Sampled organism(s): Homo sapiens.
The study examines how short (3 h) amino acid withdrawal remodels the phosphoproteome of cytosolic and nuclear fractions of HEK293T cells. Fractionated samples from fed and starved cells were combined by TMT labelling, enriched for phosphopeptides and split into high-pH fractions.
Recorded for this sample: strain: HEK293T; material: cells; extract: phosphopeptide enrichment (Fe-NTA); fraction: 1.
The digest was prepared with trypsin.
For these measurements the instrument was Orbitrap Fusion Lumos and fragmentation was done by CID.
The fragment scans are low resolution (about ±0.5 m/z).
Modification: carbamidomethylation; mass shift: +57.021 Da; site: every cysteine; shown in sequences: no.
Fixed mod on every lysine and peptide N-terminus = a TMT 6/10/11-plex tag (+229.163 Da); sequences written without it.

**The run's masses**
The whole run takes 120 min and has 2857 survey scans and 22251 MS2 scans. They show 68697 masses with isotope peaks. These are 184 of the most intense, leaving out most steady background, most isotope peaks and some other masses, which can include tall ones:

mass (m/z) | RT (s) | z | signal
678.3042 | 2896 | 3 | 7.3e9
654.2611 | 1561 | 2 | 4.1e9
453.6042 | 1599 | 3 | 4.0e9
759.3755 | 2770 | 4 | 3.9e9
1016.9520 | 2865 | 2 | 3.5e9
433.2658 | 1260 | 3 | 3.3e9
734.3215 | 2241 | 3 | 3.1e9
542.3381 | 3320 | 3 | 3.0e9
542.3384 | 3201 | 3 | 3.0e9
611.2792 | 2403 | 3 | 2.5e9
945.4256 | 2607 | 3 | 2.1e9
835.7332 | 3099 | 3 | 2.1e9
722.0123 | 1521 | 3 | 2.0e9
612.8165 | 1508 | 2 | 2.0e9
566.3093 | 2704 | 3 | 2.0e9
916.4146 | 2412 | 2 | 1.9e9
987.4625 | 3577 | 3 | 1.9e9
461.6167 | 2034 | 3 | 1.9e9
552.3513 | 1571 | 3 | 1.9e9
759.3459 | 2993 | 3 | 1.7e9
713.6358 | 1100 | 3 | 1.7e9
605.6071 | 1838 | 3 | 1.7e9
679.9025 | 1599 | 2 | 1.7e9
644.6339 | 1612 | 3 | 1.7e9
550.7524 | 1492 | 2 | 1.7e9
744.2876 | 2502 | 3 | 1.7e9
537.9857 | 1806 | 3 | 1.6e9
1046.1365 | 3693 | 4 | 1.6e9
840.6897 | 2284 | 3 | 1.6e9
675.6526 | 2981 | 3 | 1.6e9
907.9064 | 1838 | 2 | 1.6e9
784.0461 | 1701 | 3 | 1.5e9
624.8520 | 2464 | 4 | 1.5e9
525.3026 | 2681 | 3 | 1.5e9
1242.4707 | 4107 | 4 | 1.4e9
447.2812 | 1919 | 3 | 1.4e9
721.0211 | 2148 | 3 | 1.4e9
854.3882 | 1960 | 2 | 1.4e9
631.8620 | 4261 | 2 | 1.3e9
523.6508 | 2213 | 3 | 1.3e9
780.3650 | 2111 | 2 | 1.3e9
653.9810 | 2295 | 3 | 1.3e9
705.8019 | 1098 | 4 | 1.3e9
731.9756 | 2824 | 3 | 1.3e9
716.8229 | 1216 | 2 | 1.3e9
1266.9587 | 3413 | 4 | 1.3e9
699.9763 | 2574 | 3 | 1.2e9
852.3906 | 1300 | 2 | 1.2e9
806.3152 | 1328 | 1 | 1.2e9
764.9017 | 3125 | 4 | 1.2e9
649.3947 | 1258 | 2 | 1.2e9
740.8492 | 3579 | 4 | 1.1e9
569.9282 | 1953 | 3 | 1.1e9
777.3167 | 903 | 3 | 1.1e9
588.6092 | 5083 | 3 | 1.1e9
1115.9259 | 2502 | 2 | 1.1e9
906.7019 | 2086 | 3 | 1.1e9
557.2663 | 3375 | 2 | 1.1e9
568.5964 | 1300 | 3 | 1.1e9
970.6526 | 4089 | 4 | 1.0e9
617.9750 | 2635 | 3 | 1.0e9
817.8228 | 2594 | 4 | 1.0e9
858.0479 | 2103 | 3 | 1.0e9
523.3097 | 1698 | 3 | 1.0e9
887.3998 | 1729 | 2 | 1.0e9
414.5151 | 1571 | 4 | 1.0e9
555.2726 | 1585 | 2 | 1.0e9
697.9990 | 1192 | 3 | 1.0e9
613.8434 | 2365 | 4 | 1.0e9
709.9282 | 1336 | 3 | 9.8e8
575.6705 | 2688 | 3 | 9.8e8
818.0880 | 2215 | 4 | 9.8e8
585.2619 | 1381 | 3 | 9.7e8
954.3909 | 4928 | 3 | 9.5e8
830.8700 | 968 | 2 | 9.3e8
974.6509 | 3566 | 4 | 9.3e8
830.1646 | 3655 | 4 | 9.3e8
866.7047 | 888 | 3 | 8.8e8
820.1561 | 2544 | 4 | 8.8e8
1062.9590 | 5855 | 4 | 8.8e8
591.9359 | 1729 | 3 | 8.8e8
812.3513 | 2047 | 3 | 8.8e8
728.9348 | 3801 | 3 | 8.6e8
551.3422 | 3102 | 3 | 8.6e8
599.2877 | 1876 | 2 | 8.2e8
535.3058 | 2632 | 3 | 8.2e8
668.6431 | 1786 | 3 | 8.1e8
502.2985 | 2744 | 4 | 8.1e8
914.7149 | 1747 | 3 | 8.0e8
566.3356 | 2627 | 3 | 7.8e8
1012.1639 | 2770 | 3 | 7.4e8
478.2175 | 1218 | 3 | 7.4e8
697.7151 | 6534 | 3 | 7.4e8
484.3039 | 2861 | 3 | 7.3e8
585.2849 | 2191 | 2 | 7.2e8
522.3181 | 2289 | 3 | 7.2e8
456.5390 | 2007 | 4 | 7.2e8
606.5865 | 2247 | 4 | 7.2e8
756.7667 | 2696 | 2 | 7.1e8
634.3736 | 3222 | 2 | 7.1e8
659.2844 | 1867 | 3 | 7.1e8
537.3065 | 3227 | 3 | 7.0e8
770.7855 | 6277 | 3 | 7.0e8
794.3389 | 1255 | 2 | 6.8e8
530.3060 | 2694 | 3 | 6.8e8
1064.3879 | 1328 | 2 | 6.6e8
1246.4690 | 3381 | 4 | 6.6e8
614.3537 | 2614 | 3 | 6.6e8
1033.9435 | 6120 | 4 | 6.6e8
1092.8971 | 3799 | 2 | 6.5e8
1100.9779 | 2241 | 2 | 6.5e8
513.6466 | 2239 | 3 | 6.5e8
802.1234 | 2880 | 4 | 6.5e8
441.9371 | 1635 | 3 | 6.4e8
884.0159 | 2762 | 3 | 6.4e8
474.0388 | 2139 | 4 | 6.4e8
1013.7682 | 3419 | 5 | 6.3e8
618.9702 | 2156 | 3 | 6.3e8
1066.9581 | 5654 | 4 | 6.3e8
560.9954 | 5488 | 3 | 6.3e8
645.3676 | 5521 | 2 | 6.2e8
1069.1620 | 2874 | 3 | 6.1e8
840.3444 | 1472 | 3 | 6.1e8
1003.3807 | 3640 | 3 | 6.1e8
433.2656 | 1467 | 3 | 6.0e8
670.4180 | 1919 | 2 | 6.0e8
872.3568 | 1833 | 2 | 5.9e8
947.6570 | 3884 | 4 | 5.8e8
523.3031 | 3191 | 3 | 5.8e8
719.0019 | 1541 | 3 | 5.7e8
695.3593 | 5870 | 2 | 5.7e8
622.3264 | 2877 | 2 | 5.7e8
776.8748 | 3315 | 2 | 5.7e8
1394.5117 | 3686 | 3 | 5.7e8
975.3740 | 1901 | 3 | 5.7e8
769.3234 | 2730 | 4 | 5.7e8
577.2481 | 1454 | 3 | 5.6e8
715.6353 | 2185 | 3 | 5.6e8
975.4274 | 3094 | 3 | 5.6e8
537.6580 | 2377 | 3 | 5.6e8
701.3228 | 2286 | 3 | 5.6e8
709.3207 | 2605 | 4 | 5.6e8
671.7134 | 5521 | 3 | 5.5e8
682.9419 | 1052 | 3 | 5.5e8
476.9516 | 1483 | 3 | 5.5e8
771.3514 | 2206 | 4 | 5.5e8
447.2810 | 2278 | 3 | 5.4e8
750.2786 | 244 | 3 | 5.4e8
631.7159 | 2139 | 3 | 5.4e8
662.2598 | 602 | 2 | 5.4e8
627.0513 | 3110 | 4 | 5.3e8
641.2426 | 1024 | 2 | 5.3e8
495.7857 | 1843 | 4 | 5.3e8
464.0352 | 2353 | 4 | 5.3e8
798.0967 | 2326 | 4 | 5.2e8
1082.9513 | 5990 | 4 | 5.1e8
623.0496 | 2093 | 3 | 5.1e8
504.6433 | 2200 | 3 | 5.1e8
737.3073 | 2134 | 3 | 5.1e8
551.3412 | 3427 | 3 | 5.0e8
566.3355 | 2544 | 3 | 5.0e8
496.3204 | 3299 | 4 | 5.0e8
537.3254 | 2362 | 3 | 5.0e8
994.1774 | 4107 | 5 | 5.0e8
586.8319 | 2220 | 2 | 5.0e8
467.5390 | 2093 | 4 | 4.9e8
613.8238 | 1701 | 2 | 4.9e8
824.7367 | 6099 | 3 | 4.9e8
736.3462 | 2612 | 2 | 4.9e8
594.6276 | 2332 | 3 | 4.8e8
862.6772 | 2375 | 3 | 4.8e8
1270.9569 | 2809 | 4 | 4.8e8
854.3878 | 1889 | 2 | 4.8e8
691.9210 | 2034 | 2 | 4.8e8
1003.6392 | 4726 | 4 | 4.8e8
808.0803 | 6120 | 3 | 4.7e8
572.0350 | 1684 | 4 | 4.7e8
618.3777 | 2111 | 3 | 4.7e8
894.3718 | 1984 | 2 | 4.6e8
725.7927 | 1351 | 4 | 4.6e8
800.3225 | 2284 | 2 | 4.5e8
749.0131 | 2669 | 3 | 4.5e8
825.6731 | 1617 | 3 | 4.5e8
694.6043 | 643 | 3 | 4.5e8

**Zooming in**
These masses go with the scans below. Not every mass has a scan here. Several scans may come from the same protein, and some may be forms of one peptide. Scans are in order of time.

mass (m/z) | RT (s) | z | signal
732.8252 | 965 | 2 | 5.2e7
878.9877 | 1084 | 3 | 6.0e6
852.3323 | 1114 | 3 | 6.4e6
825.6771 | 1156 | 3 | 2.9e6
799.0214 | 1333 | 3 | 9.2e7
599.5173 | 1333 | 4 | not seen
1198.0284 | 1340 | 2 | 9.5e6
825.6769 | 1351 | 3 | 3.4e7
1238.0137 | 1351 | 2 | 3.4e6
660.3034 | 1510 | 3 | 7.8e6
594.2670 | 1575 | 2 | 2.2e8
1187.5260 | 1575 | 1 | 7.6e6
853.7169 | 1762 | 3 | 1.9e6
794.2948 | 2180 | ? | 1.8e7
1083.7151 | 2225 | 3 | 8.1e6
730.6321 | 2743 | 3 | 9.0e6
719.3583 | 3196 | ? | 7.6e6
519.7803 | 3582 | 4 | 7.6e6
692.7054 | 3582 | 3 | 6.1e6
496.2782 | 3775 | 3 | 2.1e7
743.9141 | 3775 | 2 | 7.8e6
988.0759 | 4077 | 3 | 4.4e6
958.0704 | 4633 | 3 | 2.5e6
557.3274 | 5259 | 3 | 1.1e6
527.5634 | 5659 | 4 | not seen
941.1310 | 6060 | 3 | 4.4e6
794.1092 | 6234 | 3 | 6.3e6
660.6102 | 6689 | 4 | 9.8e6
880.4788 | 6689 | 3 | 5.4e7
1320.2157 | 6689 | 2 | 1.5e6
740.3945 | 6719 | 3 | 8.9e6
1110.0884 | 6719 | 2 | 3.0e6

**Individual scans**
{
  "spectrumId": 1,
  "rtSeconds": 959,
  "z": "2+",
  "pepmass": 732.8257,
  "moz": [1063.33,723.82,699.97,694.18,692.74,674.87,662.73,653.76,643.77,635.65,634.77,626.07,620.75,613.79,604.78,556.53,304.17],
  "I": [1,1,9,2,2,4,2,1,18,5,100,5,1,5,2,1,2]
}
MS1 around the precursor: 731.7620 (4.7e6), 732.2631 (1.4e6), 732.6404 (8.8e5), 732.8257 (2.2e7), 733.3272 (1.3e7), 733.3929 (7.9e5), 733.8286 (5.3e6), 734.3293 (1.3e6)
Peak identities: 304.17 = y2
Interpretation: AGS[+79.9663]RLS[+79.9663]AEER, probability 60%; else other, probability 40%
From: Syntaxin-12 (STX12, Q86Y82), if the peptide is right

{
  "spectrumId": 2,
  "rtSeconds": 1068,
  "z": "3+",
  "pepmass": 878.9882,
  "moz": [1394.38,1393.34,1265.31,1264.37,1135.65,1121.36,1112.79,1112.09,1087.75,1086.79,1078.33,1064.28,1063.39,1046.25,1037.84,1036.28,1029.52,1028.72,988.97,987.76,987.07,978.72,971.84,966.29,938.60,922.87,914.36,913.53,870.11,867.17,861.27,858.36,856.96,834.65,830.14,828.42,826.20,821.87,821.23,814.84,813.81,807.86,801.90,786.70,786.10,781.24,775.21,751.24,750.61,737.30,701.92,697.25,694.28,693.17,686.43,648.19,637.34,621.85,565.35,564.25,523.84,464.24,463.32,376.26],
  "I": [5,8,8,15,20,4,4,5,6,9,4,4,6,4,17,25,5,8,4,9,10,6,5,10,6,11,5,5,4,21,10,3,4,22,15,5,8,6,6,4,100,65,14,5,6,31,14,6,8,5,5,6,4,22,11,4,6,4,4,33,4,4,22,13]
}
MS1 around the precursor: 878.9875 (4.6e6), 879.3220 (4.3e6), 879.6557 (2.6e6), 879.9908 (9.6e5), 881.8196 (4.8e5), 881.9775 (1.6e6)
Peak identities: 376.26 = y1 | 463.32 = y2 | 564.25 = y3 | 621.85 = y8(2+) | 686.43 = y9(2+) | 821.87 = y12(2+) | 826.20 = b5 | 1264.37 = b9 | 1393.34 = b10 | 697.25 = b10(2+) | 971.84 = b14(2+) | 1086.79 = b16(2+) | 637.34 = y9-98(2+) | 701.92 = y10-98(2+) | 737.30 = y11-98(2+) | 966.29 = b7-98 | 1046.25 = b7-18 | 648.19 = b10-98(2+) | 775.21 = b12-98(2+) | 922.87 = b14-98(2+) | 987.07 = b15-98(2+) | 1037.84 = b16-98(2+) | 693.17 = y4 or b4-18 | 1036.28 = b15(2+) or a7 | 464.24 = y2 13C | 565.35 = y3 13C | 1265.31 = b9 13C | 1394.38 = b10 13C
Interpretation: DGQT[+79.9663]DS[+79.9663]AAEES[+79.9663]SS[+79.9663]QETSK, probability 35%; else DGQT[+79.9663]DS[+79.9663]AAEES[+79.9663]S[+79.9663]SQETSK, probability 30%; else DGQT[+79.9663]DS[+79.9663]AAEESS[+79.9663]S[+79.9663]QETSK, probability 30%
From: Peregrin (BRPF1, P55201)

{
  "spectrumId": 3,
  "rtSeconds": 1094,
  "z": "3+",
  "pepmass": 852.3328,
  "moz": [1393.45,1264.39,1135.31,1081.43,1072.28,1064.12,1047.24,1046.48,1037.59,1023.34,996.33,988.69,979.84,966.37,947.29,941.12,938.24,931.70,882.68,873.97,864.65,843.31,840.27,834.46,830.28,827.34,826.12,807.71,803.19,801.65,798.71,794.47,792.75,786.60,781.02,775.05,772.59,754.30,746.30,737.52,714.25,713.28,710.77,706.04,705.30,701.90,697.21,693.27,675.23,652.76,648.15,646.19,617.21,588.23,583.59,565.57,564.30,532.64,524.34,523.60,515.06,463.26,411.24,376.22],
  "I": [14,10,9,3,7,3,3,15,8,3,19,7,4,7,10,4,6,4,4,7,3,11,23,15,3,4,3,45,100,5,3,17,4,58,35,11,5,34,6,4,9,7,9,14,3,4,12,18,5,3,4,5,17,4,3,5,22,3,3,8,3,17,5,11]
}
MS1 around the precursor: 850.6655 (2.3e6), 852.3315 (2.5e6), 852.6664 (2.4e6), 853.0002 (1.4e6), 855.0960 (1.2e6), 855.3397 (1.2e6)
Peak identities: 376.22 = y1 | 463.26 = y2 | 564.30 = y3 | 411.24 = y5(2+) | 646.19 = y9(2+) | 710.77 = y10(2+) | 746.30 = y11(2+) | 1135.31 = b8 | 1264.39 = b9 | 1393.45 = b10 | 697.21 = b10(2+) | 931.70 = b14(2+) | 996.33 = b15(2+) | 873.97 = y14-98(2+) | 966.37 = b7-98 | 583.59 = b9-98(2+) | 648.15 = b10-98(2+) | 775.05 = b12-98(2+) | 882.68 = b14-98(2+) | 947.29 = b15-98(2+) | 1081.43 = b17-18(2+) | 693.27 = y4 or b4-18
Interpretation: DGQT[+79.9663]DS[+79.9663]AAEESS[+79.9663]SQETSK, probability 40%; else DGQT[+79.9663]DS[+79.9663]AAEES[+79.9663]SSQETSK, probability 40%; else DGQT[+79.9663]DS[+79.9663]AAEESSS[+79.9663]QETSK, probability 20%
From: Peregrin (BRPF1, P55201)

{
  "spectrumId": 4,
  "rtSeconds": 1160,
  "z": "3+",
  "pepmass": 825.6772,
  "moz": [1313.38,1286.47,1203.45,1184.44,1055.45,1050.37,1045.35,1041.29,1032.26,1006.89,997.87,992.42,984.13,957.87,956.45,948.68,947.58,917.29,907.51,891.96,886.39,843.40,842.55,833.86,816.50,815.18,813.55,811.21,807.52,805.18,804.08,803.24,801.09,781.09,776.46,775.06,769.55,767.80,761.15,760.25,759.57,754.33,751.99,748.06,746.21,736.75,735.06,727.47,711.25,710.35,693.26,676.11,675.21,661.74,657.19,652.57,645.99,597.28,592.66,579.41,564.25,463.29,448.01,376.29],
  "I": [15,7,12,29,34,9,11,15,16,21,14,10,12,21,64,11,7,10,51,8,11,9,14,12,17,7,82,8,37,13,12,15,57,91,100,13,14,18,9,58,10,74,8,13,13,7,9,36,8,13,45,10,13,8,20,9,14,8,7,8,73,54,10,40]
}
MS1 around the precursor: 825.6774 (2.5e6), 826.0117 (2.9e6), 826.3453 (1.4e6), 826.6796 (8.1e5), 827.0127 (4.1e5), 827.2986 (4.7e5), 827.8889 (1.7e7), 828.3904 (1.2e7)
Peak identities: 376.29 = y1 | 463.29 = y2 | 564.25 = y3 | 693.26 = y4 | 1055.45 = b8 | 1184.44 = b9 | 592.66 = b9(2+) | 1313.38 = b10 | 657.19 = b10(2+) | 891.96 = b14(2+) | 956.45 = b15(2+) | 1006.89 = b16(2+) | 1050.37 = b17(2+) | 597.28 = y9-98(2+) | 661.74 = y10-98(2+) | 816.50 = y13-98(2+) | 886.39 = b7-98 | 907.51 = b15-98(2+) | 947.58 = b15-18(2+) | 957.87 = b16-98(2+) | 997.87 = b16-18(2+) | 746.21 = y11(2+) or b5
Interpretation: DGQTDS[+79.9663]AAEES[+79.9663]SSQETSK, probability 20%; else DGQTDS[+79.9663]AAEESS[+79.9663]SQETSK, probability 20%; else DGQT[+79.9663]DSAAEES[+79.9663]SSQETSK, probability 15%; else DGQT[+79.9663]DSAAEESS[+79.9663]SQETSK, probability 15%; else other, probability 30%
From: Peregrin (BRPF1, P55201), if the peptide is right

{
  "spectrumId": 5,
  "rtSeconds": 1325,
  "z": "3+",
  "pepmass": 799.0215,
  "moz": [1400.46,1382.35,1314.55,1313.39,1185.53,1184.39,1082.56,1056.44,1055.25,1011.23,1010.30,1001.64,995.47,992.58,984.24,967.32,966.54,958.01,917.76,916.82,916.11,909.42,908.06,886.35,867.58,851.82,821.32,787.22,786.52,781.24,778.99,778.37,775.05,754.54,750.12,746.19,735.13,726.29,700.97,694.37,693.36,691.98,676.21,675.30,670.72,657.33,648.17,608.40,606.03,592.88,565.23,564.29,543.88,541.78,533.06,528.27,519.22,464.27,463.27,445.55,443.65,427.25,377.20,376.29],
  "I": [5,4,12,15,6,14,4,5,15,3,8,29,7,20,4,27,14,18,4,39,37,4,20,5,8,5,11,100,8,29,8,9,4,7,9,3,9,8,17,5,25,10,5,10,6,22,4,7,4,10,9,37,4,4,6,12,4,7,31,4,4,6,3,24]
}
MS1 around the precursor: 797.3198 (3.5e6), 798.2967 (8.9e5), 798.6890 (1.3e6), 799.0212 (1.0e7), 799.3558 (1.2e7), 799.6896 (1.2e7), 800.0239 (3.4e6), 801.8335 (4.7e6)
Peak identities: 376.29 = y1 | 463.27 = y2 | 564.29 = y3 | 693.36 = y4 | 821.32 = y5 | 995.47 = y7 | 1082.56 = y8 | 541.78 = y8(2+) | 670.72 = y10(2+) | 746.19 = b5 | 984.24 = b7 | 1055.25 = b8 | 528.27 = b8(2+) | 1184.39 = b9 | 592.88 = b9(2+) | 1313.39 = b10 | 657.33 = b10(2+) | 1400.46 = b11 | 700.97 = b11(2+) | 851.82 = b14(2+) | 916.82 = b15(2+) | 1010.30 = b17(2+) | 675.30 = y4-18 | 886.35 = b7-98 | 543.88 = b9-98(2+) | 608.40 = b10-98(2+) | 648.17 = b10-18(2+) | 691.98 = b11-18(2+) | 735.13 = b12-18(2+) | 778.99 = b13-18(2+) | 867.58 = b15-98(2+) | 958.01 = b16-18(2+) | 967.32 = b7-17 or b16(2+) | 377.20 = y1 13C | 464.27 = y2 13C | 565.23 = y3 13C | 676.21 = y4-18 13C | 694.37 = y4 13C | 1056.44 = b8 13C | 1185.53 = b9 13C | 1314.55 = b10 13C
Interpretation: DGQTDS[+79.9663]AAEESSSQETSK, probability 80%; else DGQT[+79.9663]DSAAEESSSQETSK, probability 15%
From: Peregrin (BRPF1, P55201)

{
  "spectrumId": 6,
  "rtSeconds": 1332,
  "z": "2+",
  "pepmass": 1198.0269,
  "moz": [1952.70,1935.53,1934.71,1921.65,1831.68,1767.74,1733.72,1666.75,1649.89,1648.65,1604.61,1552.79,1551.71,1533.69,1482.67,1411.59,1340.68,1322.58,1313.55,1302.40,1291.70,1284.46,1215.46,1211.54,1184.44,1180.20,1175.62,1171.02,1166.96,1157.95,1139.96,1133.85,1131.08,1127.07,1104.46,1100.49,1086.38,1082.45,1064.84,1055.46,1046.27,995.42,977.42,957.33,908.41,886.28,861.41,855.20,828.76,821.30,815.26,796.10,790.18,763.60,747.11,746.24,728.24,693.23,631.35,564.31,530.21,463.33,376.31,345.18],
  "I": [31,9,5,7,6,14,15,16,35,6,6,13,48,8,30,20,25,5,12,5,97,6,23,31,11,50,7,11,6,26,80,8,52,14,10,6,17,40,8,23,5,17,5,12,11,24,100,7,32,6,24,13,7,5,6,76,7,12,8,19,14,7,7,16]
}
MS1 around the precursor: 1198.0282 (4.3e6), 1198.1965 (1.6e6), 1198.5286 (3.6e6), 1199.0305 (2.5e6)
Peak identities: 376.31 = y1 | 463.33 = y2 | 564.31 = y3 | 693.23 = y4 | 821.30 = y5 | 908.41 = y6 | 995.42 = y7 | 1082.45 = y8 | 1211.54 = y9 | 1340.68 = y10 | 1411.59 = y11 | 1482.67 = y12 | 1649.89 = y13 | 345.18 = b1 | 530.21 = b3 | 631.35 = b4 | 746.24 = b5 | 1055.46 = b8 | 1184.44 = b9 | 1313.55 = b10 | 1831.68 = b15 | 1322.58 = y10-18 | 1551.71 = y13-98 | 1666.75 = y14-98 | 1767.74 = y15-98 | 1952.70 = y17-98 | 728.24 = b5-18 | 815.26 = b6-98 | 886.28 = b7-98 | 957.33 = b8-98 | 1086.38 = b9-98 | 1215.46 = b10-98 | 1302.40 = b11-98 | 1604.61 = b14-98 | 1733.72 = b15-98 | 1921.65 = b17-98 | 747.11 = b5 13C | 1552.79 = y13-98 13C
Interpretation: DGQTDS[+79.9663]AAEESSSQETSK, probability 99%
From: Peregrin (BRPF1, P55201)

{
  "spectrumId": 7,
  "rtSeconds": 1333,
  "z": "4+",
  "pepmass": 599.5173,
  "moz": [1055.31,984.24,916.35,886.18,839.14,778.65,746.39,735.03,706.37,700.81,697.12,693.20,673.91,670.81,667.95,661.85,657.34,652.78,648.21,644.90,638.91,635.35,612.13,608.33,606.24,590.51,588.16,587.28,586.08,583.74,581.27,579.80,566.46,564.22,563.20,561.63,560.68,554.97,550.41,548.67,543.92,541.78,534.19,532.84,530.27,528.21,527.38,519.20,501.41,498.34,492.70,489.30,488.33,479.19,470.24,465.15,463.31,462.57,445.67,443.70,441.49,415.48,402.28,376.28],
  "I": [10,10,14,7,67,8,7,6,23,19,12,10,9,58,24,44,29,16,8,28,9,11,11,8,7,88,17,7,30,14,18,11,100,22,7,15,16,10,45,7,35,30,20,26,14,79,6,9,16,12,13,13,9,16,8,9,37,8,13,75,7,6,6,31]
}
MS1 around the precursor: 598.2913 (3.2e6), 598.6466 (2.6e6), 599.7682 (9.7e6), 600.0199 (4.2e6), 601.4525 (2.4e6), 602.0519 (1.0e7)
The same neutral mass as scan 6, at another charge and at about the same time. Shared peaks include that scan's b3, b5, b8, y1, y2, y3 and y4.
Peak identities: 376.28 = y1 | 463.31 = y2 | 564.22 = y3 | 693.20 = y4 | 498.34 = y7(2+) | 541.78 = y8(2+) | 606.24 = y9(2+) | 670.81 = y10(2+) | 706.37 = y11(2+) | 402.28 = b2 | 530.27 = b3 | 746.39 = b5 | 984.24 = b7 | 1055.31 = b8 | 657.34 = b10(2+) | 700.81 = b11(2+) | 916.35 = b15(2+) | 543.92 = b9-98(2+) | 608.33 = b10-98(2+) | 648.21 = b10-18(2+)
Interpretation: DGQTDS[+79.9663]AAEESSSQETSK, probability 80%; else DGQT[+79.9663]DSAAEESSSQETSK, probability 15%
From: Peregrin (BRPF1, P55201)

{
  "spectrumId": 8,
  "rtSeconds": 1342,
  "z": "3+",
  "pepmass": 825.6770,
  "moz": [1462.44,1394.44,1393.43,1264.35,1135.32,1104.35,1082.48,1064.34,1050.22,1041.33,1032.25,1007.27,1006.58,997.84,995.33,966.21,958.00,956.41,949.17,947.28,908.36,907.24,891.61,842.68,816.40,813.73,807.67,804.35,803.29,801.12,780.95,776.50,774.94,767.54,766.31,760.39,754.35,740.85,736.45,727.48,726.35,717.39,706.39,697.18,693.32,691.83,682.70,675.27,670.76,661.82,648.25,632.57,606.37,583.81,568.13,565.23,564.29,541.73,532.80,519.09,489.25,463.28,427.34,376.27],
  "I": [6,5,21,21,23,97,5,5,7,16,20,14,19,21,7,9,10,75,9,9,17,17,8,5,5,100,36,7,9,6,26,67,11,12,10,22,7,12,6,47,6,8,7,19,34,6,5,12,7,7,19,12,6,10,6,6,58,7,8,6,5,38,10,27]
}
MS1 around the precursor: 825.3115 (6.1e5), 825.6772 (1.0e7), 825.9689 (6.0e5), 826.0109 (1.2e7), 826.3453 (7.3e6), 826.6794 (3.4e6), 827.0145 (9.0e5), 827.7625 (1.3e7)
Against scan 6, this peptide measures about 79.97 Da heavier. Shared peaks include that scan's y1, y2, y3, y4, y7 and y8. Shifted by that mass: that scan's b8 to 1135.32, b9 to 1264.35, b10 to 1393.43.
Peak identities: 376.27 = y1 | 463.28 = y2 | 564.29 = y3 | 693.32 = y4 | 995.33 = y7 | 1082.48 = y8 | 541.73 = y8(2+) | 606.37 = y9(2+) | 670.76 = y10(2+) | 706.39 = y11(2+) | 1064.34 = b7 | 1135.32 = b8 | 568.13 = b8(2+) | 1264.35 = b9 | 632.57 = b9(2+) | 1393.43 = b10 | 697.18 = b10(2+) | 740.85 = b11(2+) | 891.61 = b14(2+) | 956.41 = b15(2+) | 1007.27 = b16(2+) | 1050.22 = b17(2+) | 675.27 = y4-18 | 803.29 = y5-18 | 661.82 = y10-18(2+) | 776.50 = y13-98(2+) | 816.40 = y13-18(2+) | 583.81 = b9-98(2+) | 648.25 = b10-98(2+) | 1462.44 = b11-18 | 691.83 = b11-98(2+) | 842.68 = b14-98(2+) | 907.24 = b15-98(2+) | 947.28 = b15-18(2+) | 958.00 = b16-98(2+) | 997.84 = b16-18(2+) | 1041.33 = b17-18(2+) | 565.23 = y3 13C | 1394.44 = b10 13C
Interpretation: DGQT[+79.9663]DS[+79.9663]AAEESSSQETSK, probability 99%
From: Peregrin (BRPF1, P55201)

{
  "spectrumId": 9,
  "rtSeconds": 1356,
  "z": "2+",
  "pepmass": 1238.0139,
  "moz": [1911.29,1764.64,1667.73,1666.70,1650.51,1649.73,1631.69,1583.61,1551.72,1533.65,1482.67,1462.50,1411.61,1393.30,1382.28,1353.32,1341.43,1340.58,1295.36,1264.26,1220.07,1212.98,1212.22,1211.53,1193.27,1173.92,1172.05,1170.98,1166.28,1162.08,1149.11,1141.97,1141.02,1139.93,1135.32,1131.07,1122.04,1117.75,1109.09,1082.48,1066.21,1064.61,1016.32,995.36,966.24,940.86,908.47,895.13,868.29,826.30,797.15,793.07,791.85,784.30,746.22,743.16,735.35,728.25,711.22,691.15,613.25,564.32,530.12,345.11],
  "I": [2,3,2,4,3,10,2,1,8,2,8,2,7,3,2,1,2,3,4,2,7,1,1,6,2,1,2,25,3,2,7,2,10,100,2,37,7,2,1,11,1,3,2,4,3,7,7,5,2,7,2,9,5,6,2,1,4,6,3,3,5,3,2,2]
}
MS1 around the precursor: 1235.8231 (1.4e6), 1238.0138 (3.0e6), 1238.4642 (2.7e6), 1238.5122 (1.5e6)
Same neutral mass as scan 8, at another charge and at about the same time. Shared peaks include scan 8's b8, b9, b10, y3, y7 and y8.
Peak identities: 564.32 = y3 | 908.47 = y6 | 995.36 = y7 | 1082.48 = y8 | 1211.53 = y9 | 1340.58 = y10 | 1411.61 = y11 | 1482.67 = y12 | 1649.73 = y13 | 345.11 = b1 | 711.22 = b4 | 826.30 = b5 | 1135.32 = b8 | 1264.26 = b9 | 1393.30 = b10 | 1064.61 = y8-18 | 1551.72 = y13-98 | 1631.69 = y13-18 | 1666.70 = y14-98 | 613.25 = b4-98 | 728.25 = b5-98 | 966.24 = b7-98 | 1166.28 = b9-98 | 1295.36 = b10-98 | 1462.50 = b11-18 | 1341.43 = y10 13C | 1667.73 = y14-98 13C
Interpretation: DGQT[+79.9663]DS[+79.9663]AAEESSSQETSK, probability 99%
From: Peregrin (BRPF1, P55201)

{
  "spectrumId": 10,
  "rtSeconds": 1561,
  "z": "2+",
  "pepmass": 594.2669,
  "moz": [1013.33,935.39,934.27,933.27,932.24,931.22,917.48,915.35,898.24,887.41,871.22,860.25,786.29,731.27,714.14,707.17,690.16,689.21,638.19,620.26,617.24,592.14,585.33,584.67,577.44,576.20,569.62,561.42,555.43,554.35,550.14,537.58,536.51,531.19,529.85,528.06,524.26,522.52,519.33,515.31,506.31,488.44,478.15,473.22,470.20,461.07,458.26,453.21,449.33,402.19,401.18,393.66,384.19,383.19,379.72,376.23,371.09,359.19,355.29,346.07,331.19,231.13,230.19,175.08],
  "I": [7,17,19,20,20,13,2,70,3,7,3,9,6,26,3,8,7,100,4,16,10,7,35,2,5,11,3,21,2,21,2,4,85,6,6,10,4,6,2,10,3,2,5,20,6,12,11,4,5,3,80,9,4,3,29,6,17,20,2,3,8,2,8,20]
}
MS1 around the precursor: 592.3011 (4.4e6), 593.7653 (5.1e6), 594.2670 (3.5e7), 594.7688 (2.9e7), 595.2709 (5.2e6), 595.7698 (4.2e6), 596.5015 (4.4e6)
Peak identities: 175.08 = y1 | 401.18 = y3 | 359.19 = b1 | 473.22 = b2 | 620.26 = b3 | 1013.33 = b6 | 383.19 = y3-18 | 384.19 = y3-17 | 470.20 = y4-98 | 550.14 = y4-18 | 617.24 = y5-98 | 731.27 = y6-98 | 689.21 = b4-98 | 786.29 = b5-98 | 915.35 = b6-98 | 331.19 = a1 | 585.33 = precursor-18(2+) | 402.19 = y3 13C | 690.16 = b4-98 13C
Interpretation: ENFS[+79.9663]PER, probability 90%
From: E3 ubiquitin-protein ligase RBBP6 (RBBP6, Q7Z6E9)

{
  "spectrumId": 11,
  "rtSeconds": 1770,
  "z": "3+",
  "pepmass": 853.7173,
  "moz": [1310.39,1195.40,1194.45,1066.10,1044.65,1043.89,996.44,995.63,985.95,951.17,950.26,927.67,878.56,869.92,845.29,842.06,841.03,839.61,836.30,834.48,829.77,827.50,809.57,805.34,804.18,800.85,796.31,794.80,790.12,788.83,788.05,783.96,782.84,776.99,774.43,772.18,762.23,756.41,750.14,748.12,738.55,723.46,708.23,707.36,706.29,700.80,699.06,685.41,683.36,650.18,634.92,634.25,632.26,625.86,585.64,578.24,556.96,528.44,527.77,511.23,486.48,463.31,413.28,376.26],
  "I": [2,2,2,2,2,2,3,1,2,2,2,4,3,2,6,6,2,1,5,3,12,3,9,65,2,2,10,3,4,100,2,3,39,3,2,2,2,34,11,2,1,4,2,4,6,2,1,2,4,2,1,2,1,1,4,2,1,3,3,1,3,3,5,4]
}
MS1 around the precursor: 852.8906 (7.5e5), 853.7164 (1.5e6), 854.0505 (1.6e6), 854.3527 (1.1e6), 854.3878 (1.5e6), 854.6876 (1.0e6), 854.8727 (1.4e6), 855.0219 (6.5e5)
Peak identities: 376.26 = y1 | 706.29 = y5 | 683.36 = b7(2+) | 805.34 = b9(2+) | 927.67 = b11(2+) | 486.48 = b5-98(2+) | 756.41 = b9-98(2+) | 878.56 = b11-98(2+) | 796.31 = y12(2+) or b9-18(2+)
Interpretation: KAT[+79.9663]ETT[+79.9663]DEDEDGGSEK, probability 45%; else KATET[+79.9663]T[+79.9663]DEDEDGGSEK, probability 30%; else KAT[+79.9663]ET[+79.9663]TDEDEDGGSEK, probability 20%
From: Lysine-specific histone demethylase 2 (KDM1B, Q8NB78)

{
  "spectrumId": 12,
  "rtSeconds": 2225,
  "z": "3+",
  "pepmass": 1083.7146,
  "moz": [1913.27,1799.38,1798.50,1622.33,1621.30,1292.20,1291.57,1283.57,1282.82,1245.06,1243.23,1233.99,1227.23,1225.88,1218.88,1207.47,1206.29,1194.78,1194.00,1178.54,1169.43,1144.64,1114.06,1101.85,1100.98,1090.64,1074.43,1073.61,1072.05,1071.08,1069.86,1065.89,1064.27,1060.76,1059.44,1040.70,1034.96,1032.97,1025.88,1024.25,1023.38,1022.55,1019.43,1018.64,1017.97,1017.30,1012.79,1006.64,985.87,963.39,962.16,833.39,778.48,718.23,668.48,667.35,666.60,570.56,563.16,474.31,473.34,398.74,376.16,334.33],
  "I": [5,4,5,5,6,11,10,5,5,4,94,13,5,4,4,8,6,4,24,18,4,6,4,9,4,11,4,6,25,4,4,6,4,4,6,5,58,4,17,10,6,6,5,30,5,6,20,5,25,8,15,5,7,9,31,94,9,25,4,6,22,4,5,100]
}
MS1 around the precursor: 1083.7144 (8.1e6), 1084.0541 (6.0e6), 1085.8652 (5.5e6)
Peak identities: 376.16 = y1 | 473.34 = y2 | 570.56 = y3 | 667.35 = y4 | 334.33 = y4(2+) | 398.74 = y5(2+) | 1169.43 = y8 | 1144.64 = y16(2+) | 718.23 = b4 | 833.39 = b5 | 962.16 = b6 | 1206.29 = b8 | 1798.50 = b12 | 1227.23 = b17(2+) | 1292.20 = b18(2+) | 778.48 = y5-18 | 1059.44 = b7-18 | 1114.06 = b16-98(2+) | 1178.54 = b17-98(2+) | 1243.23 = b18-98(2+) | 1282.82 = b18-18(2+) | 1291.57 = b19-98(2+) | 668.48 = y4 13C | 1799.38 = b12 13C
Interpretation: DEDEDEDES[+79.9663]S[+79.9663]EEDS[+79.9663]EDEEPPPK, probability 90%
From: Heterochromatin protein 1-binding protein 3 (HP1BP3, Q5SSJ5)

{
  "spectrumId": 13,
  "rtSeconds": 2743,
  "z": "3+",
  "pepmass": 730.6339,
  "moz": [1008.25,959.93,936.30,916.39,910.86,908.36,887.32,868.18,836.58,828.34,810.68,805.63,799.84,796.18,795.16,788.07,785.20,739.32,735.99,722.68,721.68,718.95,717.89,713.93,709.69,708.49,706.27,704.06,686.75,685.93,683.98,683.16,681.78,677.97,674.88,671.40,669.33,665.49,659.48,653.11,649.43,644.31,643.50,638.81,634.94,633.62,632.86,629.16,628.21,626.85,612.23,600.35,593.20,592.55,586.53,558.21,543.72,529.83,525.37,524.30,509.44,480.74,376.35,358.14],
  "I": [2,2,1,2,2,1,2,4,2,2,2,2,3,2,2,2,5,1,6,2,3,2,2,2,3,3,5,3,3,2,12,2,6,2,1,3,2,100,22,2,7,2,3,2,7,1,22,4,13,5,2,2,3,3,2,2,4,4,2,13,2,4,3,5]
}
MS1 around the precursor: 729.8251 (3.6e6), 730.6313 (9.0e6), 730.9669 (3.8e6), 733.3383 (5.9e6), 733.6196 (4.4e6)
Peak identities: 628.21 = y5 | 358.14 = b1 | 683.98 = y11-18(2+) | 524.30 = b3-98 | 708.49 = b5-98 | 480.74 = b7-98(2+) | 632.86 = b9-18(2+) | 649.43 = b10-98(2+) | 525.37 = b3-98 13C | 629.16 = y5 13C
Interpretation: QPS[+79.9663]PSHDGS[+79.9663]LS[+79.9663]PLQDR, probability 80%; else QPSPS[+79.9663]HDGS[+79.9663]LS[+79.9663]PLQDR, probability 15%
From: Protein phosphatase 1 regulatory subunit 14A (PPP1R14A, Q96A00)

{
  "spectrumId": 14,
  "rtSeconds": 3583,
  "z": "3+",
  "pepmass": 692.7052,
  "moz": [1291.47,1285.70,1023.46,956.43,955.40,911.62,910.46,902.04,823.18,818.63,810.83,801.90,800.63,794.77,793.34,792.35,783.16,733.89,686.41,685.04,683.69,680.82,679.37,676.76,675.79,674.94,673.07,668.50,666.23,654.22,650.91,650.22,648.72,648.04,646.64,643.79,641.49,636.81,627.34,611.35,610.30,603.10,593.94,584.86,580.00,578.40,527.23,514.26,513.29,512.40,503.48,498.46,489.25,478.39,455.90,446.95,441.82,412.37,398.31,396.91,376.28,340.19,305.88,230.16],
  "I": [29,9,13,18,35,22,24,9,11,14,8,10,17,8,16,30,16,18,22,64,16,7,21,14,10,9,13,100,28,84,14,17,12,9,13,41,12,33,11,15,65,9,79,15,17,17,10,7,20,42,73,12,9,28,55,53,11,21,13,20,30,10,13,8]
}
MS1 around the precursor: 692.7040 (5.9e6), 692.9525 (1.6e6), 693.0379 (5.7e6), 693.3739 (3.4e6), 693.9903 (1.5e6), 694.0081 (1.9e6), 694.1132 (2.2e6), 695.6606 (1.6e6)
Peak identities: 376.28 = y1 | 513.29 = y2 | 610.30 = y3 | 305.88 = y3(2+) | 527.23 = y6(2+) | 627.34 = y8(2+) | 686.41 = b4 | 412.37 = b5(2+) | 910.46 = b6 | 455.90 = b6(2+) | 1023.46 = b7 | 512.40 = b7(2+) | 593.94 = b8(2+) | 650.22 = b9(2+) | 679.37 = y4-98 | 340.19 = y4-98(2+) | 396.91 = y5-98(2+) | 478.39 = y6-98(2+) | 578.40 = y8-98(2+) | 818.63 = y12-98(2+) | 446.95 = b6-18(2+) | 503.48 = b7-18(2+) | 584.86 = b8-18(2+) | 641.49 = b9-18(2+) | 685.04 = b10-98(2+) | 801.90 = b12-98(2+) | 733.89 = b10(2+) or b11-98(2+) | 514.26 = y2 13C | 611.35 = y3 13C
Interpretation: ISQQHSIYIS[+79.9663]PHK, probability 99%
From: Retinoblastoma-like protein 1 (RBL1, P28749)

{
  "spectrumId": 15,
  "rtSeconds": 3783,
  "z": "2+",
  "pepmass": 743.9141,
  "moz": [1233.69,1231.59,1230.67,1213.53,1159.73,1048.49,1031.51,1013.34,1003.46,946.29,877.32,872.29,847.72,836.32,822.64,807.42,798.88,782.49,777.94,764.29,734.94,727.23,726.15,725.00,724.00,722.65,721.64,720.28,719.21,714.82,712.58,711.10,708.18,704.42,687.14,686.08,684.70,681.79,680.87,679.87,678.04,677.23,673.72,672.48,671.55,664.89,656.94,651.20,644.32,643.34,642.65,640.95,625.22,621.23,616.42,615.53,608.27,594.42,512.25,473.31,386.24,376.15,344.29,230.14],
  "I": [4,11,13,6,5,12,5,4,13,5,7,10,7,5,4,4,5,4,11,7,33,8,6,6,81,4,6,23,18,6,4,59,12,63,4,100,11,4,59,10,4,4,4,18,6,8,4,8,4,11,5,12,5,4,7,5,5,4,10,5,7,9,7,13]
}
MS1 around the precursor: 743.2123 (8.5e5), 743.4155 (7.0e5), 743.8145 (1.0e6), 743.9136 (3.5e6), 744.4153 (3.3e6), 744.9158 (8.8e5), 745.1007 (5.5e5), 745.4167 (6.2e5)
Peak identities: 376.15 = y1 | 594.42 = y3 | 386.24 = b1 | 836.32 = b5 | 1003.46 = y8-98 | 512.25 = b3-98 | 625.22 = b4-98 | 734.94 = precursor-18(2+)
Interpretation: RGS[+79.9663]LLGSMK, probability 90%
From: Junctophilin-1 (JPH1, Q9HDC5)

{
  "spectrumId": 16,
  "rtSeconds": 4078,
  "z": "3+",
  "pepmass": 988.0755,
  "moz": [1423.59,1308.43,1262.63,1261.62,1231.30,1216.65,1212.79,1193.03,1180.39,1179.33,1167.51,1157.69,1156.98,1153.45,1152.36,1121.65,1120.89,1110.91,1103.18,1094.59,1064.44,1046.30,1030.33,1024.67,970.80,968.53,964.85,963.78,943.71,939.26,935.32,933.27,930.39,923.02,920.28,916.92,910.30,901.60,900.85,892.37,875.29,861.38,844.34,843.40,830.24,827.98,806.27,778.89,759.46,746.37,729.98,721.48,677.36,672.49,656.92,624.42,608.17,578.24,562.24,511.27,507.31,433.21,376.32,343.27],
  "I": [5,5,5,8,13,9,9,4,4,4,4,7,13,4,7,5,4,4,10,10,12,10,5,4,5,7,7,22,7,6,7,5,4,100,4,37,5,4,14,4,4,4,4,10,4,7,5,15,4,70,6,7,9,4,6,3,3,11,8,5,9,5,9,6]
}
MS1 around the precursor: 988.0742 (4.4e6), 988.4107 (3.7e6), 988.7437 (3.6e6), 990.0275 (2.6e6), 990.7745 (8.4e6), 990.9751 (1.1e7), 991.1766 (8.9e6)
Peak identities: 376.32 = y1 | 433.21 = y2 | 562.24 = y3 | 677.36 = y4 | 806.27 = y5 | 935.32 = y6 | 1064.44 = y7 | 1308.43 = y9 | 1423.59 = y10 | 343.27 = b1 | 511.27 = b3 | 624.42 = b4 | 827.98 = b12(2+) | 892.37 = b13(2+) | 1120.89 = y17-98(2+) | 1261.62 = y20-98(2+) | 656.92 = b10-98(2+) | 721.48 = b11-98(2+) | 778.89 = b12-98(2+) | 843.40 = b13-98(2+) | 900.85 = b14-98(2+) | 1094.59 = b17-98(2+) | 1216.65 = b19-98(2+)
Interpretation: LPALS[+79.9663]HS[+79.9663]EGEEDEDEEEDEGK, probability 99%
From: Peregrin (BRPF1, P55201)

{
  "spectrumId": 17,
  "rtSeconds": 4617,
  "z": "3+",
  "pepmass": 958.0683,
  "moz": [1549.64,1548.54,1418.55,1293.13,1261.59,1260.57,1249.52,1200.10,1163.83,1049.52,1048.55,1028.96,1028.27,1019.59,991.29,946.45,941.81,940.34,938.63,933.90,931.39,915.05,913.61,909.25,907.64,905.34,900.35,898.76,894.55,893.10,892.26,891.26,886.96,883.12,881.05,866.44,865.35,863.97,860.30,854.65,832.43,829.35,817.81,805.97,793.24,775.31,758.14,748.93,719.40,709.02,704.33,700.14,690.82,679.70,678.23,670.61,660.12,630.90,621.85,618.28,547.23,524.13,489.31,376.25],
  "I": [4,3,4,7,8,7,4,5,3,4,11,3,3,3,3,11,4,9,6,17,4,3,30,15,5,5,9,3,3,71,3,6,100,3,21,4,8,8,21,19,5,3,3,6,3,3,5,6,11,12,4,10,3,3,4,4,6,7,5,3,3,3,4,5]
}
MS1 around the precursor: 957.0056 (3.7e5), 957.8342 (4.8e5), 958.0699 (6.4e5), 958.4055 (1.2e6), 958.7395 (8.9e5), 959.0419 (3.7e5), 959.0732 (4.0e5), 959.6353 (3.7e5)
Peak identities: 376.25 = y1 | 489.31 = y2 | 618.28 = y3 | 719.40 = y4 | 1048.55 = y7 | 913.61 = y14(2+) | 991.29 = y15(2+) | 891.26 = b5 | 524.13 = b6(2+) | 679.70 = b9(2+) | 709.02 = y11-98(2+) | 678.23 = b4-98 | 793.24 = b5-98 | 547.23 = b8-98(2+) | 863.97 = b13-98(2+) | 1028.27 = b16-98(2+) | 1200.10 = b19-98(2+) | 892.26 = b5 13C | 1049.52 = y7 13C
Interpretation: DTYS[+79.9663]DRSGS[+79.9663]SS[+79.9663]PDSEITELK, probability 25%; else DT[+79.9663]YSDRSGS[+79.9663]SS[+79.9663]PDSEITELK, probability 15%; else DTYS[+79.9663]DRSGSS[+79.9663]S[+79.9663]PDSEITELK, probability 10%; else DTYS[+79.9663]DRS[+79.9663]GSSS[+79.9663]PDSEITELK, probability 10%; else other, probability 40%
From: CTP synthase 1 (CTPS1, P17812), if the peptide is right

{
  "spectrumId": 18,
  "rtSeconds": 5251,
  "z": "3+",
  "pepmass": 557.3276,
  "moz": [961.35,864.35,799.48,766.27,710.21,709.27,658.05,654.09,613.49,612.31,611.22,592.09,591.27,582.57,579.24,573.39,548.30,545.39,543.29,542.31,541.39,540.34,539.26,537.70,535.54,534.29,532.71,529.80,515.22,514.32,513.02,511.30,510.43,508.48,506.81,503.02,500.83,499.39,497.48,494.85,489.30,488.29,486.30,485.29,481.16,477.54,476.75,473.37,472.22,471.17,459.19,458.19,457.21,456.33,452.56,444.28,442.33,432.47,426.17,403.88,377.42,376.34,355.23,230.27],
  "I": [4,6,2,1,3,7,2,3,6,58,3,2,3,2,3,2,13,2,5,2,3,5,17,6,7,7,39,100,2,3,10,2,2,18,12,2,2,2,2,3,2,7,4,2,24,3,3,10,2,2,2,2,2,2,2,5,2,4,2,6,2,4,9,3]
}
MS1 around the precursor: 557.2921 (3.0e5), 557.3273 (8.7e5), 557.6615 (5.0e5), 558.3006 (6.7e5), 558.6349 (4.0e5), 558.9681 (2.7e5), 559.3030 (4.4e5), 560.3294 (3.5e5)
Peak identities: 376.34 = y1 | 473.37 = y2 | 864.35 = y5 | 961.35 = y6 | 481.16 = y6(2+) | 529.80 = y7(2+) | 444.28 = b2 | 612.31 = b4 | 709.27 = b5 | 355.23 = b5(2+) | 508.48 = b8(2+) | 613.49 = b4 13C | 710.21 = b5 13C
Interpretation: TIPAPPPIT[+79.9663]PK, probability 99%
From: Mitotic deacetylase-associated SANT domain protein (MIDEAS, Q6PJG2)

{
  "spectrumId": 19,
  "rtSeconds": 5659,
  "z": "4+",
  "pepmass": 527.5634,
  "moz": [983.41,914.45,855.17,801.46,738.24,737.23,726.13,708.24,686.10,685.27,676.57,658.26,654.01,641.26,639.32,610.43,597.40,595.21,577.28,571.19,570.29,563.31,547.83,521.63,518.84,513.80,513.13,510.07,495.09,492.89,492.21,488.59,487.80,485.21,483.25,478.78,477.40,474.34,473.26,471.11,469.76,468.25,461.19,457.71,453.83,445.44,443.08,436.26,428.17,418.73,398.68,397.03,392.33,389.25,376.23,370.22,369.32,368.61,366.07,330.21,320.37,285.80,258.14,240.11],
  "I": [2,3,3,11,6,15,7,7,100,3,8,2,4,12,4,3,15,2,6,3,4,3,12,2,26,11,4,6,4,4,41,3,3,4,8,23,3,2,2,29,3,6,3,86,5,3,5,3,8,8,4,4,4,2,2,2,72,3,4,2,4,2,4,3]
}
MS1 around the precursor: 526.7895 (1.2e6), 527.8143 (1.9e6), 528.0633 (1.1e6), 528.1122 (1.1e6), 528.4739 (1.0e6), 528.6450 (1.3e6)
Peak identities: 376.23 = y1 | 473.26 = y2 | 737.23 = y4 | 369.32 = y4(2+) | 547.83 = y5(2+) | 597.40 = y6(2+) | 654.01 = y7(2+) | 801.46 = b5 | 914.45 = b6 | 457.71 = b6(2+) | 686.10 = b8(2+) | 639.32 = y4-98 | 738.24 = y4 13C
Interpretation: LEVTEIVKPS[+79.9663]PK, probability 99%
From: E3 ubiquitin-protein ligase RBBP6 (RBBP6, Q7Z6E9)

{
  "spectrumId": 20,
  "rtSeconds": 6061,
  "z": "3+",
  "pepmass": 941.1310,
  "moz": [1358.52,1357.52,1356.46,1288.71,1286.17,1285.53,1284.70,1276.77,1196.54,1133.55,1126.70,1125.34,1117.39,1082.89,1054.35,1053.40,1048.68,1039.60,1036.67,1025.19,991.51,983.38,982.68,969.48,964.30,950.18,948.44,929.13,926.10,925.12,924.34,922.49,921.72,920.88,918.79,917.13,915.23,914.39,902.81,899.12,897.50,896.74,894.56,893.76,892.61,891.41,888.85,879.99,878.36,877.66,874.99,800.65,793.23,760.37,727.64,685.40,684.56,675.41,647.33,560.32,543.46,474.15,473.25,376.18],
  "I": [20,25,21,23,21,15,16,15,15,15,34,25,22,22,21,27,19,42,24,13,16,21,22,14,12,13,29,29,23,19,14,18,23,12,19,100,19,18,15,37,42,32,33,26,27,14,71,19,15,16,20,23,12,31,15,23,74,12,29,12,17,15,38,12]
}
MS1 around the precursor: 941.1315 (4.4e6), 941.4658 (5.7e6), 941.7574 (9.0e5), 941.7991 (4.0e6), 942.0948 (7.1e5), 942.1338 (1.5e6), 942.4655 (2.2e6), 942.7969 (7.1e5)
Peak identities: 376.18 = y1 | 473.25 = y2 | 560.32 = y3 | 647.33 = y4 | 760.37 = y5 | 891.41 = y6 | 948.44 = y7 | 543.46 = y8(2+) | 684.56 = y12(2+) | 1053.40 = b8 | 1196.54 = y10-17 | 888.85 = b16-98(2+) | 917.13 = b17-98(2+) | 982.68 = b18-98(2+) | 793.23 = b6 or y21(3+) | 474.15 = y2 13C | 1054.35 = b8 13C
Interpretation: QSFGGSLFAYS[+79.9663]PGGAHGMLSSPK, probability 80%; else QSFGGS[+79.9663]LFAYSPGGAHGMLSSPK, probability 10%; else QS[+79.9663]FGGSLFAYSPGGAHGMLSSPK, probability 10%
From: AT-rich interactive domain-containing protein 3A (ARID3A, Q99856)

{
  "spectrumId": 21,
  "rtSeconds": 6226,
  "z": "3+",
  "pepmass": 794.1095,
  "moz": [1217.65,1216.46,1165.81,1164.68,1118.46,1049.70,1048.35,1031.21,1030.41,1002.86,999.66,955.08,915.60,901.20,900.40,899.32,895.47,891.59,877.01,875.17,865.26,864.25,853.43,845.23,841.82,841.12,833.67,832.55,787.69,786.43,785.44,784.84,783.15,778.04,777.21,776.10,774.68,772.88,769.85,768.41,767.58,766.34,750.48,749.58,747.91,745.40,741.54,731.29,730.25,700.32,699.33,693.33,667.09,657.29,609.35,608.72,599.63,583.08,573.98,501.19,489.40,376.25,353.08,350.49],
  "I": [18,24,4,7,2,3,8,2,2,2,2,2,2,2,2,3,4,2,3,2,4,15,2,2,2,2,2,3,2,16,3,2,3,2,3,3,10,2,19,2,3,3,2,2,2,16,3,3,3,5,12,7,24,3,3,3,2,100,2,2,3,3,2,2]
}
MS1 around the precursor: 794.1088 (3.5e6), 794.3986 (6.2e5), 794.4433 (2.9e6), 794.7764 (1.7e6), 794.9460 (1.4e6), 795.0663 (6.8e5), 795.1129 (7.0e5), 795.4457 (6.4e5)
Peak identities: 376.25 = y1 | 489.40 = y2 | 699.33 = y4 | 786.43 = y5 | 1164.68 = y9 | 583.08 = y9(2+) | 667.09 = y11(2+) | 891.59 = y16(2+) | 864.25 = b6 | 1048.35 = b8 | 1216.46 = b10 | 501.19 = b3-98 | 766.34 = b6-98 | 1118.46 = b10-98 | 700.32 = y4 13C | 865.26 = b6 13C | 1165.81 = y9 13C | 1217.65 = b10 13C
Interpretation: MAS[+79.9663]PPAPSPAPPAISPIIK, probability 70%; else MASPPAPS[+79.9663]PAPPAISPIIK, probability 30%
From: Cdc42 effector protein 1 (CDC42EP1, Q00587)

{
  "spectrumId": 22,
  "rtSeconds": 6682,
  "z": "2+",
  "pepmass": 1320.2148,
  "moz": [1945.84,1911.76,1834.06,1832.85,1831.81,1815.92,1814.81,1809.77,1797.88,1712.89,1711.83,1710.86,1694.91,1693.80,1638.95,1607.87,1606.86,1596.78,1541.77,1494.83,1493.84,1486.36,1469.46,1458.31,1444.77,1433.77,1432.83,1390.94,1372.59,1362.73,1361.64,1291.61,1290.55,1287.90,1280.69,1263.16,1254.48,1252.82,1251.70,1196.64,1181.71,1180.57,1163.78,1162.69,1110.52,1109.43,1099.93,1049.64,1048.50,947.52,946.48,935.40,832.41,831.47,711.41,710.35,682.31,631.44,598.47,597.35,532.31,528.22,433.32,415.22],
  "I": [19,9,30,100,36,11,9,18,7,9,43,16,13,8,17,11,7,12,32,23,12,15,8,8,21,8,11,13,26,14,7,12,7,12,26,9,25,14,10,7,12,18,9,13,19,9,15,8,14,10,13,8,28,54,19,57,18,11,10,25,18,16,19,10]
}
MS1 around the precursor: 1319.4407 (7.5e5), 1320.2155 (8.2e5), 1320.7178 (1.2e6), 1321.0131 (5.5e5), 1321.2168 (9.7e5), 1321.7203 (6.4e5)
Peak identities: 433.32 = y2 | 532.31 = y3 | 631.44 = y4 | 831.47 = y6 | 946.48 = y7 | 1109.43 = y8 | 1180.57 = y9 | 1251.70 = y10 | 1493.84 = y12 | 1606.86 = y13 | 1831.81 = y15 | 528.22 = b3 | 1693.80 = b13 | 1362.73 = y11-17 | 1814.81 = y15-17 | 597.35 = b4-98 | 710.35 = b5-98 | 935.40 = b7-98 | 1048.50 = b8-98 | 1162.69 = b9-98 | 1290.55 = b10-98 | 1432.83 = b12-98 | 1710.86 = b14-98 | 1797.88 = b15-98 | 415.22 = b2 or y2-18 | 598.47 = b4-98 13C | 711.41 = b5-98 13C | 832.41 = y6 13C | 947.52 = y7 13C | 1049.64 = b8-98 13C | 1163.78 = b9-98 13C | 1181.71 = y9 13C | 1433.77 = b12-98 13C | 1815.92 = y15-17 13C
Interpretation: NAIS[+79.9663]LPQLNQAAYDSLVVGK, probability 99%
From: Cdc42 effector protein 1 (CDC42EP1, Q00587)

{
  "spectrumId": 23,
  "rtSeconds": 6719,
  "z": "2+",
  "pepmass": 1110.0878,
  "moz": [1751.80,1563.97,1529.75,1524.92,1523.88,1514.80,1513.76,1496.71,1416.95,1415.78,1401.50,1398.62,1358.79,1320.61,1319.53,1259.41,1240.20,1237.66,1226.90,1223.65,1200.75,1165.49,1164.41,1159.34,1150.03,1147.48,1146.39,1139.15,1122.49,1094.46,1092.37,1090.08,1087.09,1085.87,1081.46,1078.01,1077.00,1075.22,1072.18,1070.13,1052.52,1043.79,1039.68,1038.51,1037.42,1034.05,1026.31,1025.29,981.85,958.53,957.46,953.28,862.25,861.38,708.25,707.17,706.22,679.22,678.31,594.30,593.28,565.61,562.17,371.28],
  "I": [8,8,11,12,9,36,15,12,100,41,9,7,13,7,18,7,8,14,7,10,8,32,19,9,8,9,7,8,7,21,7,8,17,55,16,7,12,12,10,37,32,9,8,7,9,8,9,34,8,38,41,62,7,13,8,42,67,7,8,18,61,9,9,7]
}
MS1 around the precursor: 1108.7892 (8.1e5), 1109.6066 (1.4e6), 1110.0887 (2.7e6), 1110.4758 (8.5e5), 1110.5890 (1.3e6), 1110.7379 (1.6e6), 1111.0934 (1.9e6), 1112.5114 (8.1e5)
Peak identities: 371.28 = y3 | 861.38 = y7 | 1319.53 = y11 | 1416.95 = y12 | 1513.76 = y13 | 593.28 = b3 | 706.22 = b4 | 1164.41 = b8 | 1358.79 = b10 | 957.46 = y9-98 | 1037.42 = y9-18 | 1398.62 = y12-18 | 1415.78 = y13-98 | 1496.71 = y13-17 | 1146.39 = b8-18 | 678.31 = a4 | 594.30 = b3 13C | 862.25 = y7 13C | 1320.61 = y11 13C
Interpretation: SFELPPYTPPPILS[+79.9663]PVR, probability 99%
From: Mitotic deacetylase-associated SANT domain protein (MIDEAS, Q6PJG2)

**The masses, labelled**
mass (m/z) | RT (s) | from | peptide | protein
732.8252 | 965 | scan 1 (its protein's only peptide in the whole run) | AGS[+79.9663]RLS[+79.9663]AEER (uncertain) | STX12, if the peptide is right (rests on one peptide)
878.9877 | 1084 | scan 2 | DGQT[+79.9663]DS[+79.9663]AAEES[+79.9663]SS[+79.9663]QETSK (site uncertain) | BRPF1
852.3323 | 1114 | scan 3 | DGQT[+79.9663]DS[+79.9663]AAEESS[+79.9663]SQETSK (site uncertain) | BRPF1
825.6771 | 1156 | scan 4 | DGQTDS[+79.9663]AAEES[+79.9663]SSQETSK (only a guess) | BRPF1, if the peptide is right
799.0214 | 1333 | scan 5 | DGQTDS[+79.9663]AAEESSSQETSK (site uncertain) | BRPF1
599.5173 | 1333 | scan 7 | DGQTDS[+79.9663]AAEESSSQETSK (site uncertain) | BRPF1
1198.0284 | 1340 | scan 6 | DGQTDS[+79.9663]AAEESSSQETSK | BRPF1
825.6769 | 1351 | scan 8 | DGQT[+79.9663]DS[+79.9663]AAEESSSQETSK | BRPF1
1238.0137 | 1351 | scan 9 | DGQT[+79.9663]DS[+79.9663]AAEESSSQETSK | BRPF1
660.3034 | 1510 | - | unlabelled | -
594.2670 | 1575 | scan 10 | ENFS[+79.9663]PER | RBBP6
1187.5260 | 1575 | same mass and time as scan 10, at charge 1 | ENFS[+79.9663]PER | RBBP6
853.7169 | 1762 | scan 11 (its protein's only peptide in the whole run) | KAT[+79.9663]ETT[+79.9663]DEDEDGGSEK (site uncertain) | KDM1B (rests on one peptide)
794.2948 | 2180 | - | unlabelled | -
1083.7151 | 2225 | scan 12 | DEDEDEDES[+79.9663]S[+79.9663]EEDS[+79.9663]EDEEPPPK | HP1BP3
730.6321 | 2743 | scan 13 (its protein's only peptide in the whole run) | QPS[+79.9663]PSHDGS[+79.9663]LS[+79.9663]PLQDR (site uncertain) | PPP1R14A (rests on one peptide)
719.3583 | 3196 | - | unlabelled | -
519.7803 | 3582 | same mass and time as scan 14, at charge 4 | ISQQHSIYIS[+79.9663]PHK | RBL1
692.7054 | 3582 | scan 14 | ISQQHSIYIS[+79.9663]PHK | RBL1
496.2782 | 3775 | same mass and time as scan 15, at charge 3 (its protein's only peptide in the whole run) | RGS[+79.9663]LLGSMK | JPH1 (rests on one peptide)
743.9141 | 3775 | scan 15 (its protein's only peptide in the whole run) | RGS[+79.9663]LLGSMK | JPH1 (rests on one peptide)
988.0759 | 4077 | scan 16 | LPALS[+79.9663]HS[+79.9663]EGEEDEDEEEDEGK | BRPF1
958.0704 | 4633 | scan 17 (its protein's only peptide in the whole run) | DTYS[+79.9663]DRSGS[+79.9663]SS[+79.9663]PDSEITELK (only a guess) | CTPS1, if the peptide is right (rests on one peptide)
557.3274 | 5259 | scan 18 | TIPAPPPIT[+79.9663]PK | MIDEAS
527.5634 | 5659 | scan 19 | LEVTEIVKPS[+79.9663]PK | RBBP6
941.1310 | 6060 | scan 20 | QSFGGSLFAYS[+79.9663]PGGAHGMLSSPK (site uncertain) | ARID3A
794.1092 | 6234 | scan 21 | MAS[+79.9663]PPAPSPAPPAISPIIK (site uncertain) | CDC42EP1
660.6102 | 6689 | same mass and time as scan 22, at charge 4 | NAIS[+79.9663]LPQLNQAAYDSLVVGK | CDC42EP1
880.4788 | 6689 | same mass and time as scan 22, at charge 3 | NAIS[+79.9663]LPQLNQAAYDSLVVGK | CDC42EP1
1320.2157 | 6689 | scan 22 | NAIS[+79.9663]LPQLNQAAYDSLVVGK | CDC42EP1
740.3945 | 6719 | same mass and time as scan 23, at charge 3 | SFELPPYTPPPILS[+79.9663]PVR | MIDEAS
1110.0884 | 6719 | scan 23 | SFELPPYTPPPILS[+79.9663]PVR | MIDEAS

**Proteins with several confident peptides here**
- Scans 2, 3, 5, 6, 7, 8, 9 and 16: 2 peptides of Peregrin (BRPF1, P55201). These scans cover residues 456-476 and 855-872 of its 1214 residues. Scan 4 may belong here too.
- Scans 10 and 19: 2 peptides of E3 ubiquitin-protein ligase RBBP6 (RBBP6, Q7Z6E9). These scans cover residues 858-864 and 1170-1181 of its 1792 residues.
- Scans 18 and 23: 2 peptides of Mitotic deacetylase-associated SANT domain protein (MIDEAS, Q6PJG2). These scans cover residues 648-664 and 679-689 of its 1045 residues.
- Scans 21 and 22: 2 peptides of Cdc42 effector protein 1 (CDC42EP1, Q00587). These scans cover residues 99-137 of its 391 residues.